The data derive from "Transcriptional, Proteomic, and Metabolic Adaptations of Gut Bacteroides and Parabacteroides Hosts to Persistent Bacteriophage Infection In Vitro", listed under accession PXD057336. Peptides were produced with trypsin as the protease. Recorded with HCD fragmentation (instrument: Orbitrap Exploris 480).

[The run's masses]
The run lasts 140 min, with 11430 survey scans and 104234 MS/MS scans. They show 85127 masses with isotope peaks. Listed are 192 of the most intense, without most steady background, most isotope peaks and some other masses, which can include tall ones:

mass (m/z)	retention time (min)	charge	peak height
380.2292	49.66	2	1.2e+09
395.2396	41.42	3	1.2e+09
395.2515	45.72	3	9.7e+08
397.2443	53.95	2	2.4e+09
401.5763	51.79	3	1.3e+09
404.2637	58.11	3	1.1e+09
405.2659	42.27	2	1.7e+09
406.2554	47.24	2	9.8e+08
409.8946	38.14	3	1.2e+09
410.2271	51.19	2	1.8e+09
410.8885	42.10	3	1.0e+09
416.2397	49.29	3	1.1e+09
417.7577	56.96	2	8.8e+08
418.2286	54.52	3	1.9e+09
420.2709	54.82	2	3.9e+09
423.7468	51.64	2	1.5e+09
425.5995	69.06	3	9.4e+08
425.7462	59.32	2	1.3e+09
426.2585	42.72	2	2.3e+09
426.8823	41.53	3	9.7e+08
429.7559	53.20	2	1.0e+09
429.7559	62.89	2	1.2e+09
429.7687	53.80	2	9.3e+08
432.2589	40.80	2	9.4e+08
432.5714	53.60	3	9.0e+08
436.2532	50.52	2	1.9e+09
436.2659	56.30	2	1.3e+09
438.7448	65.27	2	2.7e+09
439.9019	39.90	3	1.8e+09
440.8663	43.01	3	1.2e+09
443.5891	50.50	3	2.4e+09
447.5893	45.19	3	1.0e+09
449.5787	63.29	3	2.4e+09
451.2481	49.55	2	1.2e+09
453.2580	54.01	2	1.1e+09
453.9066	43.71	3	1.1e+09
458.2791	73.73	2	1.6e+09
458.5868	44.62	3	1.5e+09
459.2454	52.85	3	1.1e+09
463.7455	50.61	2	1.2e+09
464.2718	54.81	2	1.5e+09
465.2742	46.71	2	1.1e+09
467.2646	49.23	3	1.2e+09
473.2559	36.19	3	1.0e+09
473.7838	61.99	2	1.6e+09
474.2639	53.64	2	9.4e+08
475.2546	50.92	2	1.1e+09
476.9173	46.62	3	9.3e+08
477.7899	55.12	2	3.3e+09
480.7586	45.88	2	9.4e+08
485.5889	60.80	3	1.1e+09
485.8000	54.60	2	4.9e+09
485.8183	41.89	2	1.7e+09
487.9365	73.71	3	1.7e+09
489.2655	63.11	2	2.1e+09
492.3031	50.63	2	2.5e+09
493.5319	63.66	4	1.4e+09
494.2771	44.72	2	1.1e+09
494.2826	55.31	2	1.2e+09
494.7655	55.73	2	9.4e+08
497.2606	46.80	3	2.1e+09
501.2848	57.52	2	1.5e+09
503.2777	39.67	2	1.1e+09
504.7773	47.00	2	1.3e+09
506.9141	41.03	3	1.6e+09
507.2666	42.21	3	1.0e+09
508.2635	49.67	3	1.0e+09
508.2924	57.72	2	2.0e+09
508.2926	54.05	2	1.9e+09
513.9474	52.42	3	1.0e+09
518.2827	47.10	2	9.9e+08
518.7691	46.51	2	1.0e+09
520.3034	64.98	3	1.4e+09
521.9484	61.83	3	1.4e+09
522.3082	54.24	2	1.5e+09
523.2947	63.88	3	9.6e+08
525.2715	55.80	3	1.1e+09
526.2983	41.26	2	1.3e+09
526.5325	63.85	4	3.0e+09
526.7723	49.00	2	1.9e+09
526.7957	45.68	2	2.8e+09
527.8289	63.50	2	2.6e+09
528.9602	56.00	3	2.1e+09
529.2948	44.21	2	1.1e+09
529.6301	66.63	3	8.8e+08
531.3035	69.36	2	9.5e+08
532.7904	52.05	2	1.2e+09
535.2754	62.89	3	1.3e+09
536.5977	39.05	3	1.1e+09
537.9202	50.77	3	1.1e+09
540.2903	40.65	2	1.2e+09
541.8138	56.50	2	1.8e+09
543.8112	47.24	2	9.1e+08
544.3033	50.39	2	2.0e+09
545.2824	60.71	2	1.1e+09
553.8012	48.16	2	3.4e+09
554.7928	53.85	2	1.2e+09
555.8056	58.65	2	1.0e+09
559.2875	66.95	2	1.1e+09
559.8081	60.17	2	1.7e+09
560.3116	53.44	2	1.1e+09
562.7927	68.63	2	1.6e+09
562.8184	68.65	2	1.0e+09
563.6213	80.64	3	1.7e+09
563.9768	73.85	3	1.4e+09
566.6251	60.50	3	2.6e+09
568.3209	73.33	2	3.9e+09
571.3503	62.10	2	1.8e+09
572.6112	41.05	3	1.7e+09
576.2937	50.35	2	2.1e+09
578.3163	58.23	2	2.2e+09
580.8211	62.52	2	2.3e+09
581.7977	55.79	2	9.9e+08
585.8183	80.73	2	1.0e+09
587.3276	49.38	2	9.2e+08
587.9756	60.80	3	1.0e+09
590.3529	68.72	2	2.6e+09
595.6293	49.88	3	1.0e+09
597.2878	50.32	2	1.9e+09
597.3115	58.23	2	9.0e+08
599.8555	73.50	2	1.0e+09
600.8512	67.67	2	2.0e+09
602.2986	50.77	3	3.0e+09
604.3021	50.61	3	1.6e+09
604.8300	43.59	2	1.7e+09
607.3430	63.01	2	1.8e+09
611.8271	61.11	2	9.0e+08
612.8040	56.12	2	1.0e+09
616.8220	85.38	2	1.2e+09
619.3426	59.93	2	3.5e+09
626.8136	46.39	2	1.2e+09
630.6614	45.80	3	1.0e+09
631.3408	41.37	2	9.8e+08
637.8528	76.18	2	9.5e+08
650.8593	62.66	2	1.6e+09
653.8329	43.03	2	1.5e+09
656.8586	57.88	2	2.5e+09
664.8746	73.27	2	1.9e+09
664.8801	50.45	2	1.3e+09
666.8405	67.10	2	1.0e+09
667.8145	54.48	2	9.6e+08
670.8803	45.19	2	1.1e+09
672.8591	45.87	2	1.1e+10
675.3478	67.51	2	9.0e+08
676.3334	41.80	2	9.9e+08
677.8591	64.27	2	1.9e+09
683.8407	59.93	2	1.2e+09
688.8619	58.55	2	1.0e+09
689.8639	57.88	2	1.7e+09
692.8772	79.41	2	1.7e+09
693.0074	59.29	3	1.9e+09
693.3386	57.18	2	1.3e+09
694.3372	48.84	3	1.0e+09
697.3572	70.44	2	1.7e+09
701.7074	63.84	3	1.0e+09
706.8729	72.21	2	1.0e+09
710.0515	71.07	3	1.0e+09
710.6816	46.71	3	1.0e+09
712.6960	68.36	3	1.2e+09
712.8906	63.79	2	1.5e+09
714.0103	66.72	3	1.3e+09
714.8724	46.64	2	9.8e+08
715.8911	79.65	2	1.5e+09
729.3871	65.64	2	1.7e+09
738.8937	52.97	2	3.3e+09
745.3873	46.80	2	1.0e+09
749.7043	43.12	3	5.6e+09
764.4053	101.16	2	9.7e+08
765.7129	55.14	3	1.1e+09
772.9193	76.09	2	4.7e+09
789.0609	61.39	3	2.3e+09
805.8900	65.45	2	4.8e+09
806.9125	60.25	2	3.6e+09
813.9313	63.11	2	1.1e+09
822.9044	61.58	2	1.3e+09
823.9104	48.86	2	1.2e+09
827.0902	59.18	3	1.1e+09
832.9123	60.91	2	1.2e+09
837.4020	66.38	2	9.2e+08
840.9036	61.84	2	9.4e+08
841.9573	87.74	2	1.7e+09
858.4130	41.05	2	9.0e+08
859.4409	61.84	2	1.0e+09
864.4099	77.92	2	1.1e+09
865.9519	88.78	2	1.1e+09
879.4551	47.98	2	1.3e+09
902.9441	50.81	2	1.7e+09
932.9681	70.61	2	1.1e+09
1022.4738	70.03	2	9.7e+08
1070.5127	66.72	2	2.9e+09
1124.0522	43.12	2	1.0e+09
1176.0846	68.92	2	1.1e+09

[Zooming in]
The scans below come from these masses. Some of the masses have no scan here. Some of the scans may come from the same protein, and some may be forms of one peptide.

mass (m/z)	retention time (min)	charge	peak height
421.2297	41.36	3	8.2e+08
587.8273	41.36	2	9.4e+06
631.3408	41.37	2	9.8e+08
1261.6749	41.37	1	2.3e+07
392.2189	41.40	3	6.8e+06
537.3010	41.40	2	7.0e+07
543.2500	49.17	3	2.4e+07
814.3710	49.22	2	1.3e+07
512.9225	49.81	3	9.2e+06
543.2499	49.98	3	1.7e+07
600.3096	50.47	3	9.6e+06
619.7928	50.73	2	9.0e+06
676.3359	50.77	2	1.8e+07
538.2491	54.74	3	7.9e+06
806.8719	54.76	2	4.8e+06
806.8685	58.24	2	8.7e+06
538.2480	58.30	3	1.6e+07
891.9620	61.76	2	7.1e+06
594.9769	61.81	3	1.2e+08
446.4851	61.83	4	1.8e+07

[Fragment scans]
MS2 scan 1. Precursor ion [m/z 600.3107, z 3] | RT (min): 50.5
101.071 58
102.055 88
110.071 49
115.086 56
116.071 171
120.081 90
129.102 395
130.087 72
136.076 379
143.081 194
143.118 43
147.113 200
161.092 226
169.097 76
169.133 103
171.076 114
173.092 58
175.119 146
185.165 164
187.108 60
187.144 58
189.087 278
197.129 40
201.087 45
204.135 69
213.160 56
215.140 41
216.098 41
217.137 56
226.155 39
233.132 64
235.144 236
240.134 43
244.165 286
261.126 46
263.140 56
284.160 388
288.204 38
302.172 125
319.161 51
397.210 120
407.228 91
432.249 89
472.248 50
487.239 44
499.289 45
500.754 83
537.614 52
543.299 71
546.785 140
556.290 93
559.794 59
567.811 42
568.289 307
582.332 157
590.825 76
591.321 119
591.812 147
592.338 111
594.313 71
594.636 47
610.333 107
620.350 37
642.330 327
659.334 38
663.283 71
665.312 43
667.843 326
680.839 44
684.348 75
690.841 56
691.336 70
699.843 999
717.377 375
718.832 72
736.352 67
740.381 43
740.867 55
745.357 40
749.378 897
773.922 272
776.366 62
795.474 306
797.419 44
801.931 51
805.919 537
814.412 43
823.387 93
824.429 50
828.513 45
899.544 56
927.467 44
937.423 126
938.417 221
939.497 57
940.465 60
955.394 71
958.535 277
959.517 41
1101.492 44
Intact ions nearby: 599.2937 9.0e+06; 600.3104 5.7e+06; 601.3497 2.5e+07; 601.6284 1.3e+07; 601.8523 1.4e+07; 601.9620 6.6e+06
Top hit: STLVDTAGRVDKFM[+15.9949]SR (confident)
Protein: Large ribosomal subunit protein bL31B (rpmE2, A0A139KYB1, Bacteroides intestinalis)
Interpreted peaks: 175.119: y1, 684.348: y5, 556.290: y9^2, 642.330: y11^2, 699.843: y12^2, 749.378: y13^2, 805.919: y14^2, 537.614: y14^3, 189.087: b2, 302.172: b3, 620.350: y5-64, 610.333: y11-64^2, 667.843: y12-64^2, 690.841: y12-18^2, 691.336: y12-17^2, 717.377: y13-64^2, 740.867: y13-17^2, 773.922: y14-64^2, 171.076: b2-18, 284.160: b3-18, 161.092: a2, 594.636: parent-17^3, 120.081: immonium F

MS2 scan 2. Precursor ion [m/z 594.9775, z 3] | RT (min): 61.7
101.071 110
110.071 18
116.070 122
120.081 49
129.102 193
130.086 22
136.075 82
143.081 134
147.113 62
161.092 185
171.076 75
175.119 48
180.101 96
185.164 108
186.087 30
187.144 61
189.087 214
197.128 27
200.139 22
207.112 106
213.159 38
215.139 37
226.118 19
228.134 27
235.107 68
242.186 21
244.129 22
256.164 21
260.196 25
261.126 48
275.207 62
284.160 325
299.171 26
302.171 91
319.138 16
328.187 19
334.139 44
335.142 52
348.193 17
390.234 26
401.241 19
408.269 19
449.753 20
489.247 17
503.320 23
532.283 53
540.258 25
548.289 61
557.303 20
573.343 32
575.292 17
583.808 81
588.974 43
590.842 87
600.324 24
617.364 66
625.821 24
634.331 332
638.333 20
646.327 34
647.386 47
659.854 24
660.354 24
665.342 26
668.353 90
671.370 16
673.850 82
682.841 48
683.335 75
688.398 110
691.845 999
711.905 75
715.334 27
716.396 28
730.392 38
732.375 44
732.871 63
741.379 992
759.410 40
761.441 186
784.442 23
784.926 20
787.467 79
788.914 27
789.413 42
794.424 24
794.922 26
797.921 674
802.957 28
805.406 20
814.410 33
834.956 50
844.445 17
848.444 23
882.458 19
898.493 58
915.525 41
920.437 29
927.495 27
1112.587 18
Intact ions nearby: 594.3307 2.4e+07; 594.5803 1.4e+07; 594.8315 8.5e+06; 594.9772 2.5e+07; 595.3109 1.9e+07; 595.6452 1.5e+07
Relative to scan 1, the neutral mass is about 16.00 Da lighter. Shared peaks include that scan's b2, b3 and y1. Moved by the same mass, divided by the ion's charge: scan 1's y5 to 668.353, y9^2 to 548.289, y11^2 to 634.331, y12^2 to 691.845, y13^2 to 741.379.
Top hit: STLVDTAGRVDKFMSR (confident)
Protein: Large ribosomal subunit protein bL31B (rpmE2, A0A139KYB1, Bacteroides intestinalis)
Interpreted peaks: 175.119: y1, 540.258: y4, 668.353: y5, 548.289: y9^2, 583.808: y10^2, 634.331: y11^2, 691.845: y12^2, 741.379: y13^2, 797.921: y14^2, 532.283: y14^3, 848.444: y15^2, 189.087: b2, 302.171: b3, 401.241: b4, 575.292: y10-17^2, 625.821: y11-17^2, 682.841: y12-18^2, 683.335: y12-17^2, 732.375: y13-18^2, 732.871: y13-17^2, 788.914: y14-18^2, 789.413: y14-17^2, 171.076: b2-18, 284.160: b3-18, 161.092: a2, 588.974: parent-18^3, 185.164: internal LV-28, 187.144: internal TL-28, 197.128: internal TL-18, 213.159: internal LV, 215.139: internal TL, 244.129: internal DK, 328.187: internal LVD, 120.081: immonium F

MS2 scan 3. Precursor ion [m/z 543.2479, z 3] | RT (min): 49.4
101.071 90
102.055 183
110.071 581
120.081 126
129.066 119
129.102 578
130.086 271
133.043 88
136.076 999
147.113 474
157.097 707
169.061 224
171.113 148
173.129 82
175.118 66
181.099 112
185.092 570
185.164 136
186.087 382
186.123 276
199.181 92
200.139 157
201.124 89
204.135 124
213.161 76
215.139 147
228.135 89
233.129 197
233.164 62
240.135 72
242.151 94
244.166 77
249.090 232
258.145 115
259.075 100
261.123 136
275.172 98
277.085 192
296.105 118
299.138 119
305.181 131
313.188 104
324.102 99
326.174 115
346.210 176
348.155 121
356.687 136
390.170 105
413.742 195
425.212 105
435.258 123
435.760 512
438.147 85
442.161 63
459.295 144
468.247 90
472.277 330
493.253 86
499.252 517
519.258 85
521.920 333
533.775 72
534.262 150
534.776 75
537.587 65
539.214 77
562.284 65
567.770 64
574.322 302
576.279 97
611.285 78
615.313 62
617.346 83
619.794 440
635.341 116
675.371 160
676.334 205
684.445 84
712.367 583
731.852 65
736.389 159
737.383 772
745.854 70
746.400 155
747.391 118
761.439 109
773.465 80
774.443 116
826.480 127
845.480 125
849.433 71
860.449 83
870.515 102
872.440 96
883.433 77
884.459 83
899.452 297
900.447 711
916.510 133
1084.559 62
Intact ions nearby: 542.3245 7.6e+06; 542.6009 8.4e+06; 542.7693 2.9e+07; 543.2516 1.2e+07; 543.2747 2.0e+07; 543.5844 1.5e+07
Top hit: M[+15.9949]EISNTSHPFYTGK (fairly confident)
Protein: Large ribosomal subunit protein bL31B (rpmE2, A0A139KYB1, Bacteroides intestinalis)
Interpreted peaks: 147.113: y1, 204.135: y2, 305.181: y3, 468.247: y4, 615.313: y5, 712.367: y6, 356.687: y6^2, 849.433: y7, 425.212: y7^2, 519.258: y9^2, 576.279: y10^2, 619.794: y11^2, 676.334: y12^2, 277.085: b2, 390.170: b3, 129.102: y1-18, 130.086: y1-17, 186.123: y2-18, 567.770: y10-17^2, 611.285: y11-17^2, 731.852: y13-18^2, 259.075: b2-18, 326.174: b3-64, 249.090: a2, 521.920: parent-64^3, 102.055: immonium E, 110.071: immonium H, 120.081: immonium F, 136.076: immonium Y
Probably co-isolated: SPYYDIAQK, charge 2, m/z 542.77; its peaks: 185.092: b2, 275.172: y2, 346.210: y3, 348.155: b3, 459.295: y4, 574.322: y5, 737.383: y6, 900.447: y7

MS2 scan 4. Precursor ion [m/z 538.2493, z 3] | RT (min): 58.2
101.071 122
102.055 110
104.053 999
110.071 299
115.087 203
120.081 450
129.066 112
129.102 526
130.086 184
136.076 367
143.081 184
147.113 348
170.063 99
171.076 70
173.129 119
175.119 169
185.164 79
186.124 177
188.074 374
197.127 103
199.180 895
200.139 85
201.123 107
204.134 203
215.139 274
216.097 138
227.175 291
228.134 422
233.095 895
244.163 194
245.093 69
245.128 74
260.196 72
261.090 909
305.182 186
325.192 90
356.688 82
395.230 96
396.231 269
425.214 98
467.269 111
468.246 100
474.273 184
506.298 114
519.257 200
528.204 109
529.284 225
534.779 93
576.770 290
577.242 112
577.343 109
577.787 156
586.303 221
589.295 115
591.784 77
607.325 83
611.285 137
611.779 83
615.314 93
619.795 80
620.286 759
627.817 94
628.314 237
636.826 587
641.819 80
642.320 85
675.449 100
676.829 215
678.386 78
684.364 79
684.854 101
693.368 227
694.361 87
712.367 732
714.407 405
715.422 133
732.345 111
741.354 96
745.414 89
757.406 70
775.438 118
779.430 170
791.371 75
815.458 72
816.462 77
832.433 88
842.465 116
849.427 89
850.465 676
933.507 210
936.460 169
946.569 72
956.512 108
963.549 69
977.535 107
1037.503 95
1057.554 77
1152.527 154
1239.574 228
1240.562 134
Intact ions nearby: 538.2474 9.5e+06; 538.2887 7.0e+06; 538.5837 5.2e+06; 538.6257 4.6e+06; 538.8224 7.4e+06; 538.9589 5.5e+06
Compared with scan 3, this peptide measures about 15.00 Da lighter. The peaks in common include that scan's y3, y4, y5, y6, y6^2, y7, y7^2 and y9^2.
Top hit: MEISN[+0.9840]TSHPFYTGK (confident)
Protein: Large ribosomal subunit protein bL31B (rpmE2, A0A139KYB1, Bacteroides intestinalis)
Interpreted peaks: 147.113: y1, 204.134: y2, 305.182: y3, 468.246: y4, 615.314: y5, 712.367: y6, 356.688: y6^2, 849.427: y7, 425.214: y7^2, 936.460: y8, 1037.503: y9, 519.257: y9^2, 1152.527: y10, 576.770: y10^2, 1239.574: y11, 620.286: y11^2, 676.829: y12^2, 741.354: y13^2, 261.090: b2, 129.102: y1-18, 130.086: y1-17, 186.124: y2-18, 694.361: y6-18, 611.285: y11-18^2, 611.779: y11-17^2, 732.345: y13-18^2, 233.095: a2, 173.129: internal IS-28, 201.123: internal IS, 245.128: internal PF, 102.055: immonium E, 104.053: immonium M, 110.071: immonium H, 120.081: immonium F, 136.076: immonium Y

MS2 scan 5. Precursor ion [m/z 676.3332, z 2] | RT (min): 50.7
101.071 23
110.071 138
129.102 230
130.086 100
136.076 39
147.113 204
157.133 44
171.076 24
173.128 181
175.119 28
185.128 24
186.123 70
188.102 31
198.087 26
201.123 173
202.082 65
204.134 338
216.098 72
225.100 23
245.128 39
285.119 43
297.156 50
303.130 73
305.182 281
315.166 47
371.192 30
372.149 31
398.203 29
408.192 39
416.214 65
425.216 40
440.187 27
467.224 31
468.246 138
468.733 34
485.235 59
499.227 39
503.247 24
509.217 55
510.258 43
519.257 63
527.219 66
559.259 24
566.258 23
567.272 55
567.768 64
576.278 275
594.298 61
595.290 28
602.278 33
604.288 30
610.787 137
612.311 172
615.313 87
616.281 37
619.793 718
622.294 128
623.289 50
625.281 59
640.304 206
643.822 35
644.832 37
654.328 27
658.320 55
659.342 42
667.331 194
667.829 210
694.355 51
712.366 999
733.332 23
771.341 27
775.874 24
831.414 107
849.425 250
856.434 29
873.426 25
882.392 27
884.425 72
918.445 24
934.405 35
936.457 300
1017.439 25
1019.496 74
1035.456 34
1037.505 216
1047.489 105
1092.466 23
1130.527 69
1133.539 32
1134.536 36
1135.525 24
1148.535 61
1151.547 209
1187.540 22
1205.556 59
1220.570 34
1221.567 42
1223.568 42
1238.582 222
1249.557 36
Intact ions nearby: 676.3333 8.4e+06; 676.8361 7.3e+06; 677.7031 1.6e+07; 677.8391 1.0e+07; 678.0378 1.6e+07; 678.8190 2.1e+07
Against scan 4, this peptide measures about 261.07 Da lighter. Recurring here: that scan's y4, y5, y6, y7, y7^2, y8, y9 and y9^2.
Top hit: ISNTSHPFYTGK (confident)
Protein: Large ribosomal subunit protein bL31B (rpmE2, A0A139KYB1, Bacteroides intestinalis)
Interpreted peaks: 147.113: y1, 204.134: y2, 305.182: y3, 468.246: y4, 615.313: y5, 712.366: y6, 849.425: y7, 425.216: y7^2, 936.457: y8, 468.733: y8^2, 1037.505: y9, 519.257: y9^2, 1151.547: y10, 576.278: y10^2, 1238.582: y11, 619.793: y11^2, 201.123: b2, 315.166: b3, 416.214: b4, 503.247: b5, 640.304: b6, 884.425: b8, 1047.489: b9, 1148.535: b10, 1205.556: b11, 129.102: y1-18, 130.086: y1-17, 186.123: y2-18, 694.355: y6-18, 831.414: y7-18, 918.445: y8-18, 1019.496: y9-18, 1133.539: y10-18, 567.272: y10-18^2, 567.768: y10-17^2, 1220.570: y11-18, 610.787: y11-18^2, 297.156: b3-18, 398.203: b4-18, 485.235: b5-18, 622.294: b6-18, 1130.527: b10-18, 566.258: b10-17^2, 1187.540: b11-18, 173.128: a2, 612.311: a6, 856.434: a8, 667.331: parent-18^2, 667.829: parent-17^2, 188.102: internal NT-28, 198.087: internal NT-18, 202.082: internal SN, 216.098: internal NT, 225.100: internal SH, 245.128: internal PF, 285.119: internal SNT-18, 303.130: internal SNT, 408.192: internal PFY, 440.187: internal NTSH, 110.071: immonium H, 136.076: immonium Y, 1134.536: y10-18 M+1, 1221.567: y11-18 M+1

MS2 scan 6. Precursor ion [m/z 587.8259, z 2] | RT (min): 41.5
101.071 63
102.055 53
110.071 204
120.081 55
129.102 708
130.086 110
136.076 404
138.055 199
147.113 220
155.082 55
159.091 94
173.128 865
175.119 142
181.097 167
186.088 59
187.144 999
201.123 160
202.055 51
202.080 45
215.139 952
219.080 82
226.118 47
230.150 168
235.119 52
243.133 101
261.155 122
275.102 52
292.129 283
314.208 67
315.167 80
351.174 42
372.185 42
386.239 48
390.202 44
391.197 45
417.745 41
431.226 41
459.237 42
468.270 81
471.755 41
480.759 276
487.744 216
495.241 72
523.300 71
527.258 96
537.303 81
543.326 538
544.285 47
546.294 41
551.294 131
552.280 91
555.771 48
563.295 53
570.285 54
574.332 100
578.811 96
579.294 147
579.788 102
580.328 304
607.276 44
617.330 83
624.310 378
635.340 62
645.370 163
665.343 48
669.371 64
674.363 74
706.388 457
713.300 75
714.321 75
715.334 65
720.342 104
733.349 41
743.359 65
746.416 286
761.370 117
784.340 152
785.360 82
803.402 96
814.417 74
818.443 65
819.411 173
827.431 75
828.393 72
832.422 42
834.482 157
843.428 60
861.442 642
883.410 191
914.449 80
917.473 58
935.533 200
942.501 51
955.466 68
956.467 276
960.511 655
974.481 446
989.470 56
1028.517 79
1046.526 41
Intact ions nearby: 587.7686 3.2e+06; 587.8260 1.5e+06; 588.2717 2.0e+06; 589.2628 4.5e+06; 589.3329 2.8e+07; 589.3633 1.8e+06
Top hit: TLVDTAGRVDK (confident)
Protein: Large ribosomal subunit protein bL31B (rpmE2, A0A139KYB1, Bacteroides intestinalis)
Interpreted peaks: 147.113: y1, 574.332: y5, 645.370: y6, 746.416: y7, 861.442: y8, 431.226: y8^2, 960.511: y9, 480.759: y9^2, 537.303: y10^2, 215.139: b2, 314.208: b3, 129.102: y1-18, 130.086: y1-17, 843.428: y8-18, 942.501: y9-18, 471.755: y9-18^2, 187.144: a2

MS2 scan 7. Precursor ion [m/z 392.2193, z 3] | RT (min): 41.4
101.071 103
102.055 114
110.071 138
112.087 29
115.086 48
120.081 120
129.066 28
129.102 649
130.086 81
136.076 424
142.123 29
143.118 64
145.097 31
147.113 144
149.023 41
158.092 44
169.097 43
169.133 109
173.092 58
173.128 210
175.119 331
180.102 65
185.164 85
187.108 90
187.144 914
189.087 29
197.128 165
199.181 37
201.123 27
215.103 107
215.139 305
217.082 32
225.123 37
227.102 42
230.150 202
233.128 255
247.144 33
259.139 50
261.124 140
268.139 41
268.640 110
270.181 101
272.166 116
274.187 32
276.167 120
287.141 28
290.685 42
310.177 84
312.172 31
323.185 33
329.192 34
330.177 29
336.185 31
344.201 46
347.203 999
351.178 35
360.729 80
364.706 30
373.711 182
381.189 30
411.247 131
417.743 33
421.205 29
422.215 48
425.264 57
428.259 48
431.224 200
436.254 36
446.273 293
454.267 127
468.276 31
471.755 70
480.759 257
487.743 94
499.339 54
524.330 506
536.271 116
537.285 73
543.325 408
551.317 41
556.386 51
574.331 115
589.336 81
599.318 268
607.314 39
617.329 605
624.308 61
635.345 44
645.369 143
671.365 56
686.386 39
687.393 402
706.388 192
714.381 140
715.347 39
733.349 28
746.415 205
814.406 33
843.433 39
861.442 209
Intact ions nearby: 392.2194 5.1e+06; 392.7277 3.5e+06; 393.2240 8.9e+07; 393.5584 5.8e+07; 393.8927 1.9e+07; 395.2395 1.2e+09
Same neutral mass as scan 6, at another charge and at about the same time. Shared peaks include that scan's b2, y1, y5, y6, y7, y8, y8^2 and y9^2.
Top hit: TLVDTAGRVDK (confident)
Protein: Large ribosomal subunit protein bL31B (rpmE2, A0A139KYB1, Bacteroides intestinalis)
Interpreted peaks: 147.113: y1, 574.331: y5, 645.369: y6, 323.185: y6^2, 746.415: y7, 373.711: y7^2, 861.442: y8, 431.224: y8^2, 480.759: y9^2, 215.139: b2, 129.102: y1-18, 130.086: y1-17, 364.706: y7-18^2, 843.433: y8-18, 422.215: y8-18^2, 471.755: y9-18^2, 197.128: b2-18, 187.144: a2, 112.087: immonium R-17

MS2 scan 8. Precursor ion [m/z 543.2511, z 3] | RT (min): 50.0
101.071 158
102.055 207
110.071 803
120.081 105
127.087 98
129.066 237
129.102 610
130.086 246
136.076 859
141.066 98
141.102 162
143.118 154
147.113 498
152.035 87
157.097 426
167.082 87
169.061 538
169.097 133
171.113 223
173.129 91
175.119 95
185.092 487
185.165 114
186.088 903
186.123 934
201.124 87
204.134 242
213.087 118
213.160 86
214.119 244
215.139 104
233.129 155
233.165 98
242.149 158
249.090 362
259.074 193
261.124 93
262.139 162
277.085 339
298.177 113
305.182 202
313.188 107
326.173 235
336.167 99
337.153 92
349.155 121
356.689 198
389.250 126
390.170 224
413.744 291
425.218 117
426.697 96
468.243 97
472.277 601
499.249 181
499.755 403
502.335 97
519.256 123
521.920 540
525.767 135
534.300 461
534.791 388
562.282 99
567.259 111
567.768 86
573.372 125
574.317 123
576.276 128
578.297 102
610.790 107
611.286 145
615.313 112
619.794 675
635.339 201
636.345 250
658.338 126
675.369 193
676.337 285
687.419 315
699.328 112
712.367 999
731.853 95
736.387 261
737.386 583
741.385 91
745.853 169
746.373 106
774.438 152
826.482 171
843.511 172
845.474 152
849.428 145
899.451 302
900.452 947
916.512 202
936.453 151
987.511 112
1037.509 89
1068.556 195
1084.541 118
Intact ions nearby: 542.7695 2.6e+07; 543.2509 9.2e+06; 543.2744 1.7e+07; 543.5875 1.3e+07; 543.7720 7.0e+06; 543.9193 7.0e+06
Same precursor as scan 3. Shared peaks include that scan's y6, y6^2, y7, y7^2, y9^2, y10^2, y11^2 and y12^2.
Top hit: M[+15.9949]EISNTSHPFYTGK (confident)
Protein: Large ribosomal subunit protein bL31B (rpmE2, A0A139KYB1, Bacteroides intestinalis)
Interpreted peaks: 147.113: y1, 204.134: y2, 305.182: y3, 468.243: y4, 615.313: y5, 712.367: y6, 356.689: y6^2, 849.428: y7, 425.218: y7^2, 936.453: y8, 1037.509: y9, 519.256: y9^2, 576.276: y10^2, 619.794: y11^2, 676.337: y12^2, 277.085: b2, 390.170: b3, 129.102: y1-18, 130.086: y1-17, 186.123: y2-18, 567.768: y10-17^2, 610.790: y11-18^2, 611.286: y11-17^2, 731.853: y13-18^2, 213.087: b2-64, 259.074: b2-18, 326.173: b3-64, 249.090: a2, 521.920: parent-64^3, 102.055: immonium E, 110.071: immonium H, 120.081: immonium F, 136.076: immonium Y
Probably co-isolated: QNGVNAITIR, charge 2, m/z 543.31; its peaks: 175.119: y1, 389.250: y3, 502.335: y4, 573.372: y5, 687.419: y6

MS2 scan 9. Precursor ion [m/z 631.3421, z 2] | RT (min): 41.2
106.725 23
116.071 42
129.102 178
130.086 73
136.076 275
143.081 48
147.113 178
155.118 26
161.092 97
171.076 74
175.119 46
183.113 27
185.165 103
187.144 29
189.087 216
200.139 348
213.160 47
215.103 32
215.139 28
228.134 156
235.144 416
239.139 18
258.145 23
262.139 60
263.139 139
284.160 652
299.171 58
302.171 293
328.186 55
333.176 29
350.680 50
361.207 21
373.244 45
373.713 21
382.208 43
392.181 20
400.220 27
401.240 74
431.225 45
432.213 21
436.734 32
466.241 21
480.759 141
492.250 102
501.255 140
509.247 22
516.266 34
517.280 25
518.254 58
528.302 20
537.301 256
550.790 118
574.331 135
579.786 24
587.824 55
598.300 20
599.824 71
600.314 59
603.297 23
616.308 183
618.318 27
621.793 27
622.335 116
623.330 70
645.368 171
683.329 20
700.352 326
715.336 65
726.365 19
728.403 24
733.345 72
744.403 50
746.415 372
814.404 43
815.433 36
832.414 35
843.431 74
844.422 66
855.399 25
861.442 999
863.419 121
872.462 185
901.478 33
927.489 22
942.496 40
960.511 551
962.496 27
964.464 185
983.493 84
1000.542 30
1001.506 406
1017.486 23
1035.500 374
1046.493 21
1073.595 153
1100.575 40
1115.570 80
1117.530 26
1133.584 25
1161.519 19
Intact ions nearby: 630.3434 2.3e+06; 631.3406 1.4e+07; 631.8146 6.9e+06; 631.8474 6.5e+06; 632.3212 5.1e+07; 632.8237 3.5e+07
Relative to scan 6, the neutral mass is about 87.03 Da heavier. The two peak together, so the shorter may have broken off the longer in the ion source. Recurring here: scan 6's y5, y6, y7, y8, y8^2, y9, y9^2 and y10^2. Shifted by that mass: that scan's b2 to 302.171 (b3 here), b3 to 401.240 (b4 here).
Top hit: STLVDTAGRVDK (confident)
Protein: Large ribosomal subunit protein bL31B (rpmE2, A0A139KYB1, Bacteroides intestinalis)
Interpreted peaks: 147.113: y1, 262.139: y2, 361.207: y3, 574.331: y5, 645.368: y6, 746.415: y7, 373.713: y7^2, 861.442: y8, 431.225: y8^2, 960.511: y9, 480.759: y9^2, 1073.595: y10, 537.301: y10^2, 587.824: y11^2, 189.087: b2, 302.171: b3, 401.240: b4, 516.266: b5, 901.478: b9, 1000.542: b10, 1115.570: b11, 129.102: y1-18, 130.086: y1-17, 728.403: y7-18, 843.431: y8-18, 844.422: y8-17, 942.496: y9-18, 171.076: b2-18, 284.160: b3-18, 161.092: a2, 373.244: a4, 622.335: parent-18^2, 185.165: internal LV-28, 187.144: internal TL-28, 213.160: internal LV, 215.103: internal VD, 215.139: internal TL, 328.186: internal LVD
Probably co-isolated: YVEGAKPWGEK, charge 2, m/z 632.32; its peaks: 263.139: b2, 333.176: y3, 392.181: b3, 616.308: y5, 744.403: y6, 872.462: y8, 1001.506: y9, 1100.575: y10, 1117.530: b10

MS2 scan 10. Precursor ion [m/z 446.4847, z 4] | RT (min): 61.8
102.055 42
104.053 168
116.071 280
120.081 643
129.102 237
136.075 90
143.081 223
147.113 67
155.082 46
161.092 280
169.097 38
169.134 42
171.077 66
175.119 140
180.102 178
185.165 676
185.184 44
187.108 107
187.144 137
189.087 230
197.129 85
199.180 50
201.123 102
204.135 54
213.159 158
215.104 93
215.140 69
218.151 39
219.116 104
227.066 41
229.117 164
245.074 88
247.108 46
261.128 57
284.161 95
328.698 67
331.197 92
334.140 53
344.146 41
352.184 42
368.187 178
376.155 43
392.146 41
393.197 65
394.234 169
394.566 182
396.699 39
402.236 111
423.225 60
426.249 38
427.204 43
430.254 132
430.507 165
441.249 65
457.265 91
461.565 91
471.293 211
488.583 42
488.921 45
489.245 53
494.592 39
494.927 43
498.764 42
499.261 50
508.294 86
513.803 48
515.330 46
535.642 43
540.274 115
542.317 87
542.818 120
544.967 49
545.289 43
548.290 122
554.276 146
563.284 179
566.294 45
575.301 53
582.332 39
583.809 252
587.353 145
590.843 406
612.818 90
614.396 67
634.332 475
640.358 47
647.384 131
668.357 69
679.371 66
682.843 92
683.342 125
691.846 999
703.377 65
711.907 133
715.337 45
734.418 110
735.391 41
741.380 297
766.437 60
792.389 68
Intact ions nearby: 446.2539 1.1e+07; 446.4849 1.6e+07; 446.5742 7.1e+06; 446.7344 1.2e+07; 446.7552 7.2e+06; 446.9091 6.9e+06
The same neutral mass as scan 2, in a different charge state and at about the same time. The peaks in common include scan 2's b2, y1, y5, y9^2, y10^2, y11^2, y12^2 and y13^2.
Top hit: STLVDTAGRVDKFMSR (confident)
Protein: Large ribosomal subunit protein bL31B (rpmE2, A0A139KYB1, Bacteroides intestinalis)
Interpreted peaks: 175.119: y1, 668.357: y5, 548.290: y9^2, 583.809: y10^2, 634.332: y11^2, 423.225: y11^3, 691.846: y12^2, 461.565: y12^3, 741.380: y13^2, 494.592: y13^3, 189.087: b2, 575.301: y10-17^2, 682.843: y12-18^2, 171.077: b2-18, 284.161: b3-18, 161.092: a2, 104.053: immonium M, 120.081: immonium F, 494.927: y13^3 M+1, 683.342: y12-18^2 M+1
Probably co-isolated: LVEDFFGKAPSK, charge 3, m/z 446.57; its peaks: 147.113: y1, 213.159: b2, 331.197: y3, 402.236: y4, 587.353: y6, 734.418: y7

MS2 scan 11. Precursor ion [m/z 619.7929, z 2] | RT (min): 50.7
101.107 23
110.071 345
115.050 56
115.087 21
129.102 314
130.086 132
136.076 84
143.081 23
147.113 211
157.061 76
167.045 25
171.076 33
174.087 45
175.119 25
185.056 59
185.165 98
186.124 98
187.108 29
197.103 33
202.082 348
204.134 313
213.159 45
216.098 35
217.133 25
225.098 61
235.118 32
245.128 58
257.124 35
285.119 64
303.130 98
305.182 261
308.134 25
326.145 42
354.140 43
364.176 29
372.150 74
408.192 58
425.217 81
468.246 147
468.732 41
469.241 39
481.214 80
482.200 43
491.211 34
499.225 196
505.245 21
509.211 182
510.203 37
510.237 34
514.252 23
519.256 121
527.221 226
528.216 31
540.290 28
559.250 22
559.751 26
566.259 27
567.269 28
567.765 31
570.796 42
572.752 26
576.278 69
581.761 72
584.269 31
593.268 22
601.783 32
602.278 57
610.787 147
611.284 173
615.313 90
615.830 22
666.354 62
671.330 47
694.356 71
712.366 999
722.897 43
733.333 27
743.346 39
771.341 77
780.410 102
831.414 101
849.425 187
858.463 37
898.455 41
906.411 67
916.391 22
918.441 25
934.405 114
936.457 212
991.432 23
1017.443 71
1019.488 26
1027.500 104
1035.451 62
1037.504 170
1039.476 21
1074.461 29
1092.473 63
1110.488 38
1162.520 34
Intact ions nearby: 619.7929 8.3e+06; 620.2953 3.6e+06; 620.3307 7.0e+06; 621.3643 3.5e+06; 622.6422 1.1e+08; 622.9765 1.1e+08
Against scan 5, this peptide measures about 113.08 Da lighter. Shared peaks include scan 5's y6, y7, y7^2, y8, y8^2, y9, y9^2 and y10^2. Shifted by that mass: that scan's b3 to 202.082 (b2 here), b4 to 303.130 (b3 here), b6 to 527.221 (b5 here), b8 to 771.341 (b7 here), b9 to 934.405 (b8 here).
Top hit: SNTSHPFYTGK (confident)
Protein: Large ribosomal subunit protein bL31B (rpmE2, A0A139KYB1, Bacteroides intestinalis)
Interpreted peaks: 147.113: y1, 204.134: y2, 305.182: y3, 468.246: y4, 615.313: y5, 712.366: y6, 849.425: y7, 425.217: y7^2, 936.457: y8, 468.732: y8^2, 1037.504: y9, 519.256: y9^2, 576.278: y10^2, 202.082: b2, 303.130: b3, 527.221: b5, 771.341: b7, 934.405: b8, 1035.451: b9, 1092.473: b10, 129.102: y1-18, 130.086: y1-17, 186.124: y2-18, 187.108: y2-17, 694.356: y6-18, 831.414: y7-18, 918.441: y8-18, 1019.488: y9-18, 567.269: y10-18^2, 567.765: y10-17^2, 185.056: b2-17, 285.119: b3-18, 372.150: b4-18, 509.211: b5-18, 916.391: b8-18, 1017.443: b9-18, 1074.461: b10-18, 174.087: a2, 499.225: a5, 743.346: a7, 906.411: a8, 610.787: parent-18^2, 611.284: parent-17^2, 197.103: internal SH-28, 216.098: internal NT, 217.133: internal PF-28, 225.098: internal SH, 235.118: internal HP, 245.128: internal PF, 308.134: internal TSH-18, 326.145: internal TSH, 408.192: internal PFY, 566.259: internal PFYTG, 101.107: immonium K, 110.071: immonium H, 136.076: immonium Y

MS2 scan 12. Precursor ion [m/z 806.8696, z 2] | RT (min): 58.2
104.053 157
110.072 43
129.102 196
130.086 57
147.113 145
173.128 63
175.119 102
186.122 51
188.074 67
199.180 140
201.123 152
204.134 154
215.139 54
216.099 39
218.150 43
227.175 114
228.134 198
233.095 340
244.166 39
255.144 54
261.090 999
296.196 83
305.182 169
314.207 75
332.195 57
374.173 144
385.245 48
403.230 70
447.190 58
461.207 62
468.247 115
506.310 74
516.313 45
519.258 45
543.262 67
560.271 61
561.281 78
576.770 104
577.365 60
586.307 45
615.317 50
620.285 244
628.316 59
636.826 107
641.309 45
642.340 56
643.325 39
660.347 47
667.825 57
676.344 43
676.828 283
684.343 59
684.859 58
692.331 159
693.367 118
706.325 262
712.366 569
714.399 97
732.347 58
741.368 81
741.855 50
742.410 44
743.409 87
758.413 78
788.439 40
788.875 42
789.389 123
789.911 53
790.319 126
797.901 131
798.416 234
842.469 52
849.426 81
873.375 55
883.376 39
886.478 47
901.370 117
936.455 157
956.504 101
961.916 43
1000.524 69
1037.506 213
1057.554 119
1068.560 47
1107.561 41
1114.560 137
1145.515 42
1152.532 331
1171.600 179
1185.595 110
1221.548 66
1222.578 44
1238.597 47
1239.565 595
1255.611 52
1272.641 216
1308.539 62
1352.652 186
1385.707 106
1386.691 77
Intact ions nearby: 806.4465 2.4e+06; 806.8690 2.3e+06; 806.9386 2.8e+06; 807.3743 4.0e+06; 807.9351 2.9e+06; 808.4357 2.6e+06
Same neutral mass as scan 4, in a different charge state and at about the same time. The peaks in common include scan 4's y8, y9, y9^2, y10, y10^2, y11, y11^2 and y12^2.
Top hit: MEISN[+0.9840]TSHPFYTGK (confident)
Protein: Large ribosomal subunit protein bL31B (rpmE2, A0A139KYB1, Bacteroides intestinalis)
Interpreted peaks: 147.113: y1, 204.134: y2, 305.182: y3, 468.247: y4, 615.317: y5, 712.366: y6, 849.426: y7, 936.455: y8, 1037.506: y9, 519.258: y9^2, 1152.532: y10, 576.770: y10^2, 1239.565: y11, 620.285: y11^2, 1352.652: y12, 676.828: y12^2, 261.090: b2, 374.173: b3, 461.207: b4, 901.370: b8, 129.102: y1-18, 130.086: y1-17, 186.122: y2-18, 1221.548: y11-18, 667.825: y12-18^2, 732.347: y13-18^2, 233.095: a2, 873.375: a8, 173.128: internal IS-28, 201.123: internal IS, 104.053: immonium M, 110.072: immonium H

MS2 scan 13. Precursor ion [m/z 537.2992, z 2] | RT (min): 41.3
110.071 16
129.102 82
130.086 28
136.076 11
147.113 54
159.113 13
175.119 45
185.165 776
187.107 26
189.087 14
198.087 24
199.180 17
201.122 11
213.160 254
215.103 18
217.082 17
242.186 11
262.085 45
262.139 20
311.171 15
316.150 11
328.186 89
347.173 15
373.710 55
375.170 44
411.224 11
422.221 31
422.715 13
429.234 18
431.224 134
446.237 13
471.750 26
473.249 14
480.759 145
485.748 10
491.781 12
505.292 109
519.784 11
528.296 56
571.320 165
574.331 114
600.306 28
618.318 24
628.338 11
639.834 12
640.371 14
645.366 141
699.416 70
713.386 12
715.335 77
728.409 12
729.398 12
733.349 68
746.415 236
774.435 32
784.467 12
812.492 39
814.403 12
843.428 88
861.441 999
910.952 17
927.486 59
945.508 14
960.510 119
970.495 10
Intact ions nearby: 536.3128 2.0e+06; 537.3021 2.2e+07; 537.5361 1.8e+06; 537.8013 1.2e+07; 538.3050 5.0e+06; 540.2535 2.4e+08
Compared with scan 7, the neutral mass is about 101.05 Da lighter. Shared peaks include scan 7's y1, y5, y6, y7, y7^2, y8, y8^2 and y9^2.
Top hit: LVDTAGRVDK (confident)
Protein: Large ribosomal subunit protein bL31B (rpmE2, A0A139KYB1, Bacteroides intestinalis)
Interpreted peaks: 147.113: y1, 262.139: y2, 574.331: y5, 645.366: y6, 746.415: y7, 373.710: y7^2, 861.441: y8, 431.224: y8^2, 960.510: y9, 480.759: y9^2, 213.160: b2, 328.186: b3, 429.234: b4, 927.486: b9, 129.102: y1-18, 130.086: y1-17, 628.338: y6-17, 728.409: y7-18, 843.428: y8-18, 422.221: y8-18^2, 422.715: y8-17^2, 471.750: y9-18^2, 411.224: b4-18, 185.165: a2, 528.296: parent-18^2, 187.107: internal VD-28, 189.087: internal DT-28, 215.103: internal VD, 217.082: internal DT, 316.150: internal VDT
Probably co-isolated: M[+15.9949]NIKPLADR, charge 2, m/z 537.29; its peaks: 175.119: y1, 262.085: b2, 375.170: b3, 571.320: y5, 699.416: y6, 812.492: y7

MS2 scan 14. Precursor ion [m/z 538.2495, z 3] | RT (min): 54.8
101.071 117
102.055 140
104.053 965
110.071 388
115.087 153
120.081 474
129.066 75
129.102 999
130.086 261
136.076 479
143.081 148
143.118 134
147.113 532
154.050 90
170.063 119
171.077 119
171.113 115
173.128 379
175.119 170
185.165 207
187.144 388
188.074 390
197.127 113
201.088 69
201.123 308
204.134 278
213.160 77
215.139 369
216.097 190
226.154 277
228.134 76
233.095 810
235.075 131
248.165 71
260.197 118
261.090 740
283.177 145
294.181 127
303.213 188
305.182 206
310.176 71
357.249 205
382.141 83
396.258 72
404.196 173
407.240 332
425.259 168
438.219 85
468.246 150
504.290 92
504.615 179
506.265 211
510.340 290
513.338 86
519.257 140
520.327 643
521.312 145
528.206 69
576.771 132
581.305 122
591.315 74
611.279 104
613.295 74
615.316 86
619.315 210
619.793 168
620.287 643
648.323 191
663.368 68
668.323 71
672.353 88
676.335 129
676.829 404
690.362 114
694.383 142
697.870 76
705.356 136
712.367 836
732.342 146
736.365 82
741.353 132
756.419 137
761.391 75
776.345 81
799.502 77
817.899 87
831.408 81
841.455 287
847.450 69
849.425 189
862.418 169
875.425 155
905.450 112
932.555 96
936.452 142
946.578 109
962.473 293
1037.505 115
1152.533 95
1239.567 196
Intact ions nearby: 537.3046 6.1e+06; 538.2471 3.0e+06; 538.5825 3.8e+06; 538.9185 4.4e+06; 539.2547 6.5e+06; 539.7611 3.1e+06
The same precursor as scan 4, but 3 min earlier. Shared peaks include scan 4's y9, y9^2, y10, y10^2, y11, y11^2, y12^2 and y13^2.
Top hit: MEISN[+0.9840]TSHPFYTGK (confident)
Protein: Large ribosomal subunit protein bL31B (rpmE2, A0A139KYB1, Bacteroides intestinalis)
Interpreted peaks: 147.113: y1, 204.134: y2, 305.182: y3, 468.246: y4, 615.316: y5, 712.367: y6, 849.425: y7, 936.452: y8, 1037.505: y9, 519.257: y9^2, 1152.533: y10, 576.771: y10^2, 1239.567: y11, 620.287: y11^2, 676.829: y12^2, 741.353: y13^2, 261.090: b2, 129.102: y1-18, 130.086: y1-17, 831.408: y7-18, 611.279: y11-18^2, 732.342: y13-18^2, 233.095: a2, 173.128: internal IS-28, 201.123: internal IS, 102.055: immonium E, 104.053: immonium M, 110.071: immonium H, 120.081: immonium F, 136.076: immonium Y

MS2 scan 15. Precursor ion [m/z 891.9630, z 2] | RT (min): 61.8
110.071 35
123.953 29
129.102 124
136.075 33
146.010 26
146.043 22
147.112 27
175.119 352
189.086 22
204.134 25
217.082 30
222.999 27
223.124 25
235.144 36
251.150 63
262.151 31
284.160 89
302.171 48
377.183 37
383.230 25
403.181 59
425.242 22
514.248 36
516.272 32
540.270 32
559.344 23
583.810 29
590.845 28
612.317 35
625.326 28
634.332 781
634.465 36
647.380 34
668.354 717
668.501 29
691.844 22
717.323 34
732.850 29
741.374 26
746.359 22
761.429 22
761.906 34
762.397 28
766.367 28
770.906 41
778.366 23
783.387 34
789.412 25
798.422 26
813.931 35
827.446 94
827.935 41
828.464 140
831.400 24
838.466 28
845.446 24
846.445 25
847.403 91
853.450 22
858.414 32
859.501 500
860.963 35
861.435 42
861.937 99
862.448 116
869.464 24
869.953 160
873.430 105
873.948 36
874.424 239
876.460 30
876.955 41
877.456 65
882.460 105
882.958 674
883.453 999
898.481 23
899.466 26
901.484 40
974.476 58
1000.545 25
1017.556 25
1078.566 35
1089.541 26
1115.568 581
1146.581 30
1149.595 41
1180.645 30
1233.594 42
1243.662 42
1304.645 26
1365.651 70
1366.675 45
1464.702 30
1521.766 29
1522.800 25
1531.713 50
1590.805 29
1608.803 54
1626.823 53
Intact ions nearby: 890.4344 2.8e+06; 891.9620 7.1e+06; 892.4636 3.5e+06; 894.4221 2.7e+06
The same neutral mass as scan 2, at another charge and at about the same time. Recurring here: scan 2's b3, y1, y4, y5, y10^2, y11^2, y12^2 and y13^2.
Top hit: STLVDTAGRVDKFMSR (confident)
Protein: Large ribosomal subunit protein bL31B (rpmE2, A0A139KYB1, Bacteroides intestinalis)
Interpreted peaks: 175.119: y1, 262.151: y2, 540.270: y4, 668.354: y5, 783.387: y6, 882.460: y7, 583.810: y10^2, 634.332: y11^2, 691.844: y12^2, 741.374: y13^2, 189.086: b2, 302.171: b3, 516.272: b5, 901.484: b9, 1000.545: b10, 1115.568: b11, 1243.662: b12, 1521.766: b14, 1608.803: b15, 766.367: y6-17, 1078.566: y9-17, 1149.595: y10-17, 625.326: y11-18^2, 1365.651: y12-17, 1464.702: y13-17, 789.412: y14-17^2, 284.160: b3-18, 383.230: b4-18, 1590.805: b15-18, 882.958: parent-18^2, 883.453: parent-17^2, 217.082: internal DT

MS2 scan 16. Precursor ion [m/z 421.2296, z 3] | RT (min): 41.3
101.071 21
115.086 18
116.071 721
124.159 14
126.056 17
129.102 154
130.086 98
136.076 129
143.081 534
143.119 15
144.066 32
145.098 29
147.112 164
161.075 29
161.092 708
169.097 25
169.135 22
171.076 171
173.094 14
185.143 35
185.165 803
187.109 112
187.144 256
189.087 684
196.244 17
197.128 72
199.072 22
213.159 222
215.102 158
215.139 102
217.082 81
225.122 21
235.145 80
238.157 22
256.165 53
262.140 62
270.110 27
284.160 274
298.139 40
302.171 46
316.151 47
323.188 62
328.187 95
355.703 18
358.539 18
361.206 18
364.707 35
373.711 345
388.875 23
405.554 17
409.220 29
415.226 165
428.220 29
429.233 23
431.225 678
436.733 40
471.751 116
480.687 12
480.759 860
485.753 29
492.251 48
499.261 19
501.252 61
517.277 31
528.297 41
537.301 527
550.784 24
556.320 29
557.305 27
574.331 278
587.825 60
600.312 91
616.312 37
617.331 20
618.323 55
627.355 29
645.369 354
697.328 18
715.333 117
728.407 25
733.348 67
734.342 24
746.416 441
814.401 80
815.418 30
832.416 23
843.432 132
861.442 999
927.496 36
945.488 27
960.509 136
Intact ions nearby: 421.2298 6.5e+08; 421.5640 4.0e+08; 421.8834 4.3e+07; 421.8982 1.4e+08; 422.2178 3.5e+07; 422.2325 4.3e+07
The same neutral mass as scan 9, at another charge and at about the same time. The peaks in common include that scan's y7, y7^2, y8, y8^2, y9, y9^2, y10^2 and y11^2.
Top hit: STLVDTAGRVDK (confident)
Protein: Large ribosomal subunit protein bL31B (rpmE2, A0A139KYB1, Bacteroides intestinalis)
Interpreted peaks: 147.112: y1, 262.140: y2, 361.206: y3, 574.331: y5, 645.369: y6, 323.188: y6^2, 746.416: y7, 373.711: y7^2, 861.442: y8, 431.225: y8^2, 960.509: y9, 480.759: y9^2, 537.301: y10^2, 358.539: y10^3, 587.825: y11^2, 189.087: b2, 302.171: b3, 129.102: y1-18, 130.086: y1-17, 556.320: y5-18, 557.305: y5-17, 627.355: y6-18, 728.407: y7-18, 364.707: y7-18^2, 843.432: y8-18, 471.751: y9-18^2, 528.297: y10-18^2, 171.076: b2-18, 284.160: b3-18, 161.092: a2, 415.226: parent-18^3, 185.165: internal LV-28, 187.109: internal VD-28, 187.144: internal TL-28, 197.128: internal TL-18, 199.072: internal DT-18, 213.159: internal LV, 215.102: internal VD, 215.139: internal TL, 217.082: internal DT, 298.139: internal VDT-18, 316.151: internal VDT, 328.187: internal LVD, 429.233: internal TLVD

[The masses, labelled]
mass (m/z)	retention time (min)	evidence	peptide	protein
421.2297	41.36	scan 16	STLVDTAGRVDK	rpmE2
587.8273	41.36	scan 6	TLVDTAGRVDK	rpmE2
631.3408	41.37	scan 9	STLVDTAGRVDK	rpmE2
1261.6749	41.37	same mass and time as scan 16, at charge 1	STLVDTAGRVDK	rpmE2
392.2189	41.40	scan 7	TLVDTAGRVDK	rpmE2
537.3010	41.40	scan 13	LVDTAGRVDK	rpmE2
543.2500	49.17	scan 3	M[+15.9949]EISNTSHPFYTGK	rpmE2
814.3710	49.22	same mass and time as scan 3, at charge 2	M[+15.9949]EISNTSHPFYTGK	rpmE2
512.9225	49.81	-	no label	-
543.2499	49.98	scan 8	M[+15.9949]EISNTSHPFYTGK	rpmE2
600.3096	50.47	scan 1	STLVDTAGRVDKFM[+15.9949]SR	rpmE2
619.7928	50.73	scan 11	SNTSHPFYTGK	rpmE2
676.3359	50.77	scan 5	ISNTSHPFYTGK	rpmE2
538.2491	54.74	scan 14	MEISN[+0.9840]TSHPFYTGK	rpmE2
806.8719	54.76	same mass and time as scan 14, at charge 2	MEISN[+0.9840]TSHPFYTGK	rpmE2
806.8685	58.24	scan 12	MEISN[+0.9840]TSHPFYTGK	rpmE2
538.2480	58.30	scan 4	MEISN[+0.9840]TSHPFYTGK	rpmE2
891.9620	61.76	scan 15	STLVDTAGRVDKFMSR	rpmE2
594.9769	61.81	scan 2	STLVDTAGRVDKFMSR	rpmE2
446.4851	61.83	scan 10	STLVDTAGRVDKFMSR	rpmE2

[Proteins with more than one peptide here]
- Scans 1, 2, 3, 4, 5, 6, 7, 8, 9, 10, 11, 12, 13, 14, 15 and 16: 7 peptides of Large ribosomal subunit protein bL31B (rpmE2, A0A139KYB1, Bacteroides intestinalis). These scans cover residues 48-77 of its 84 residues.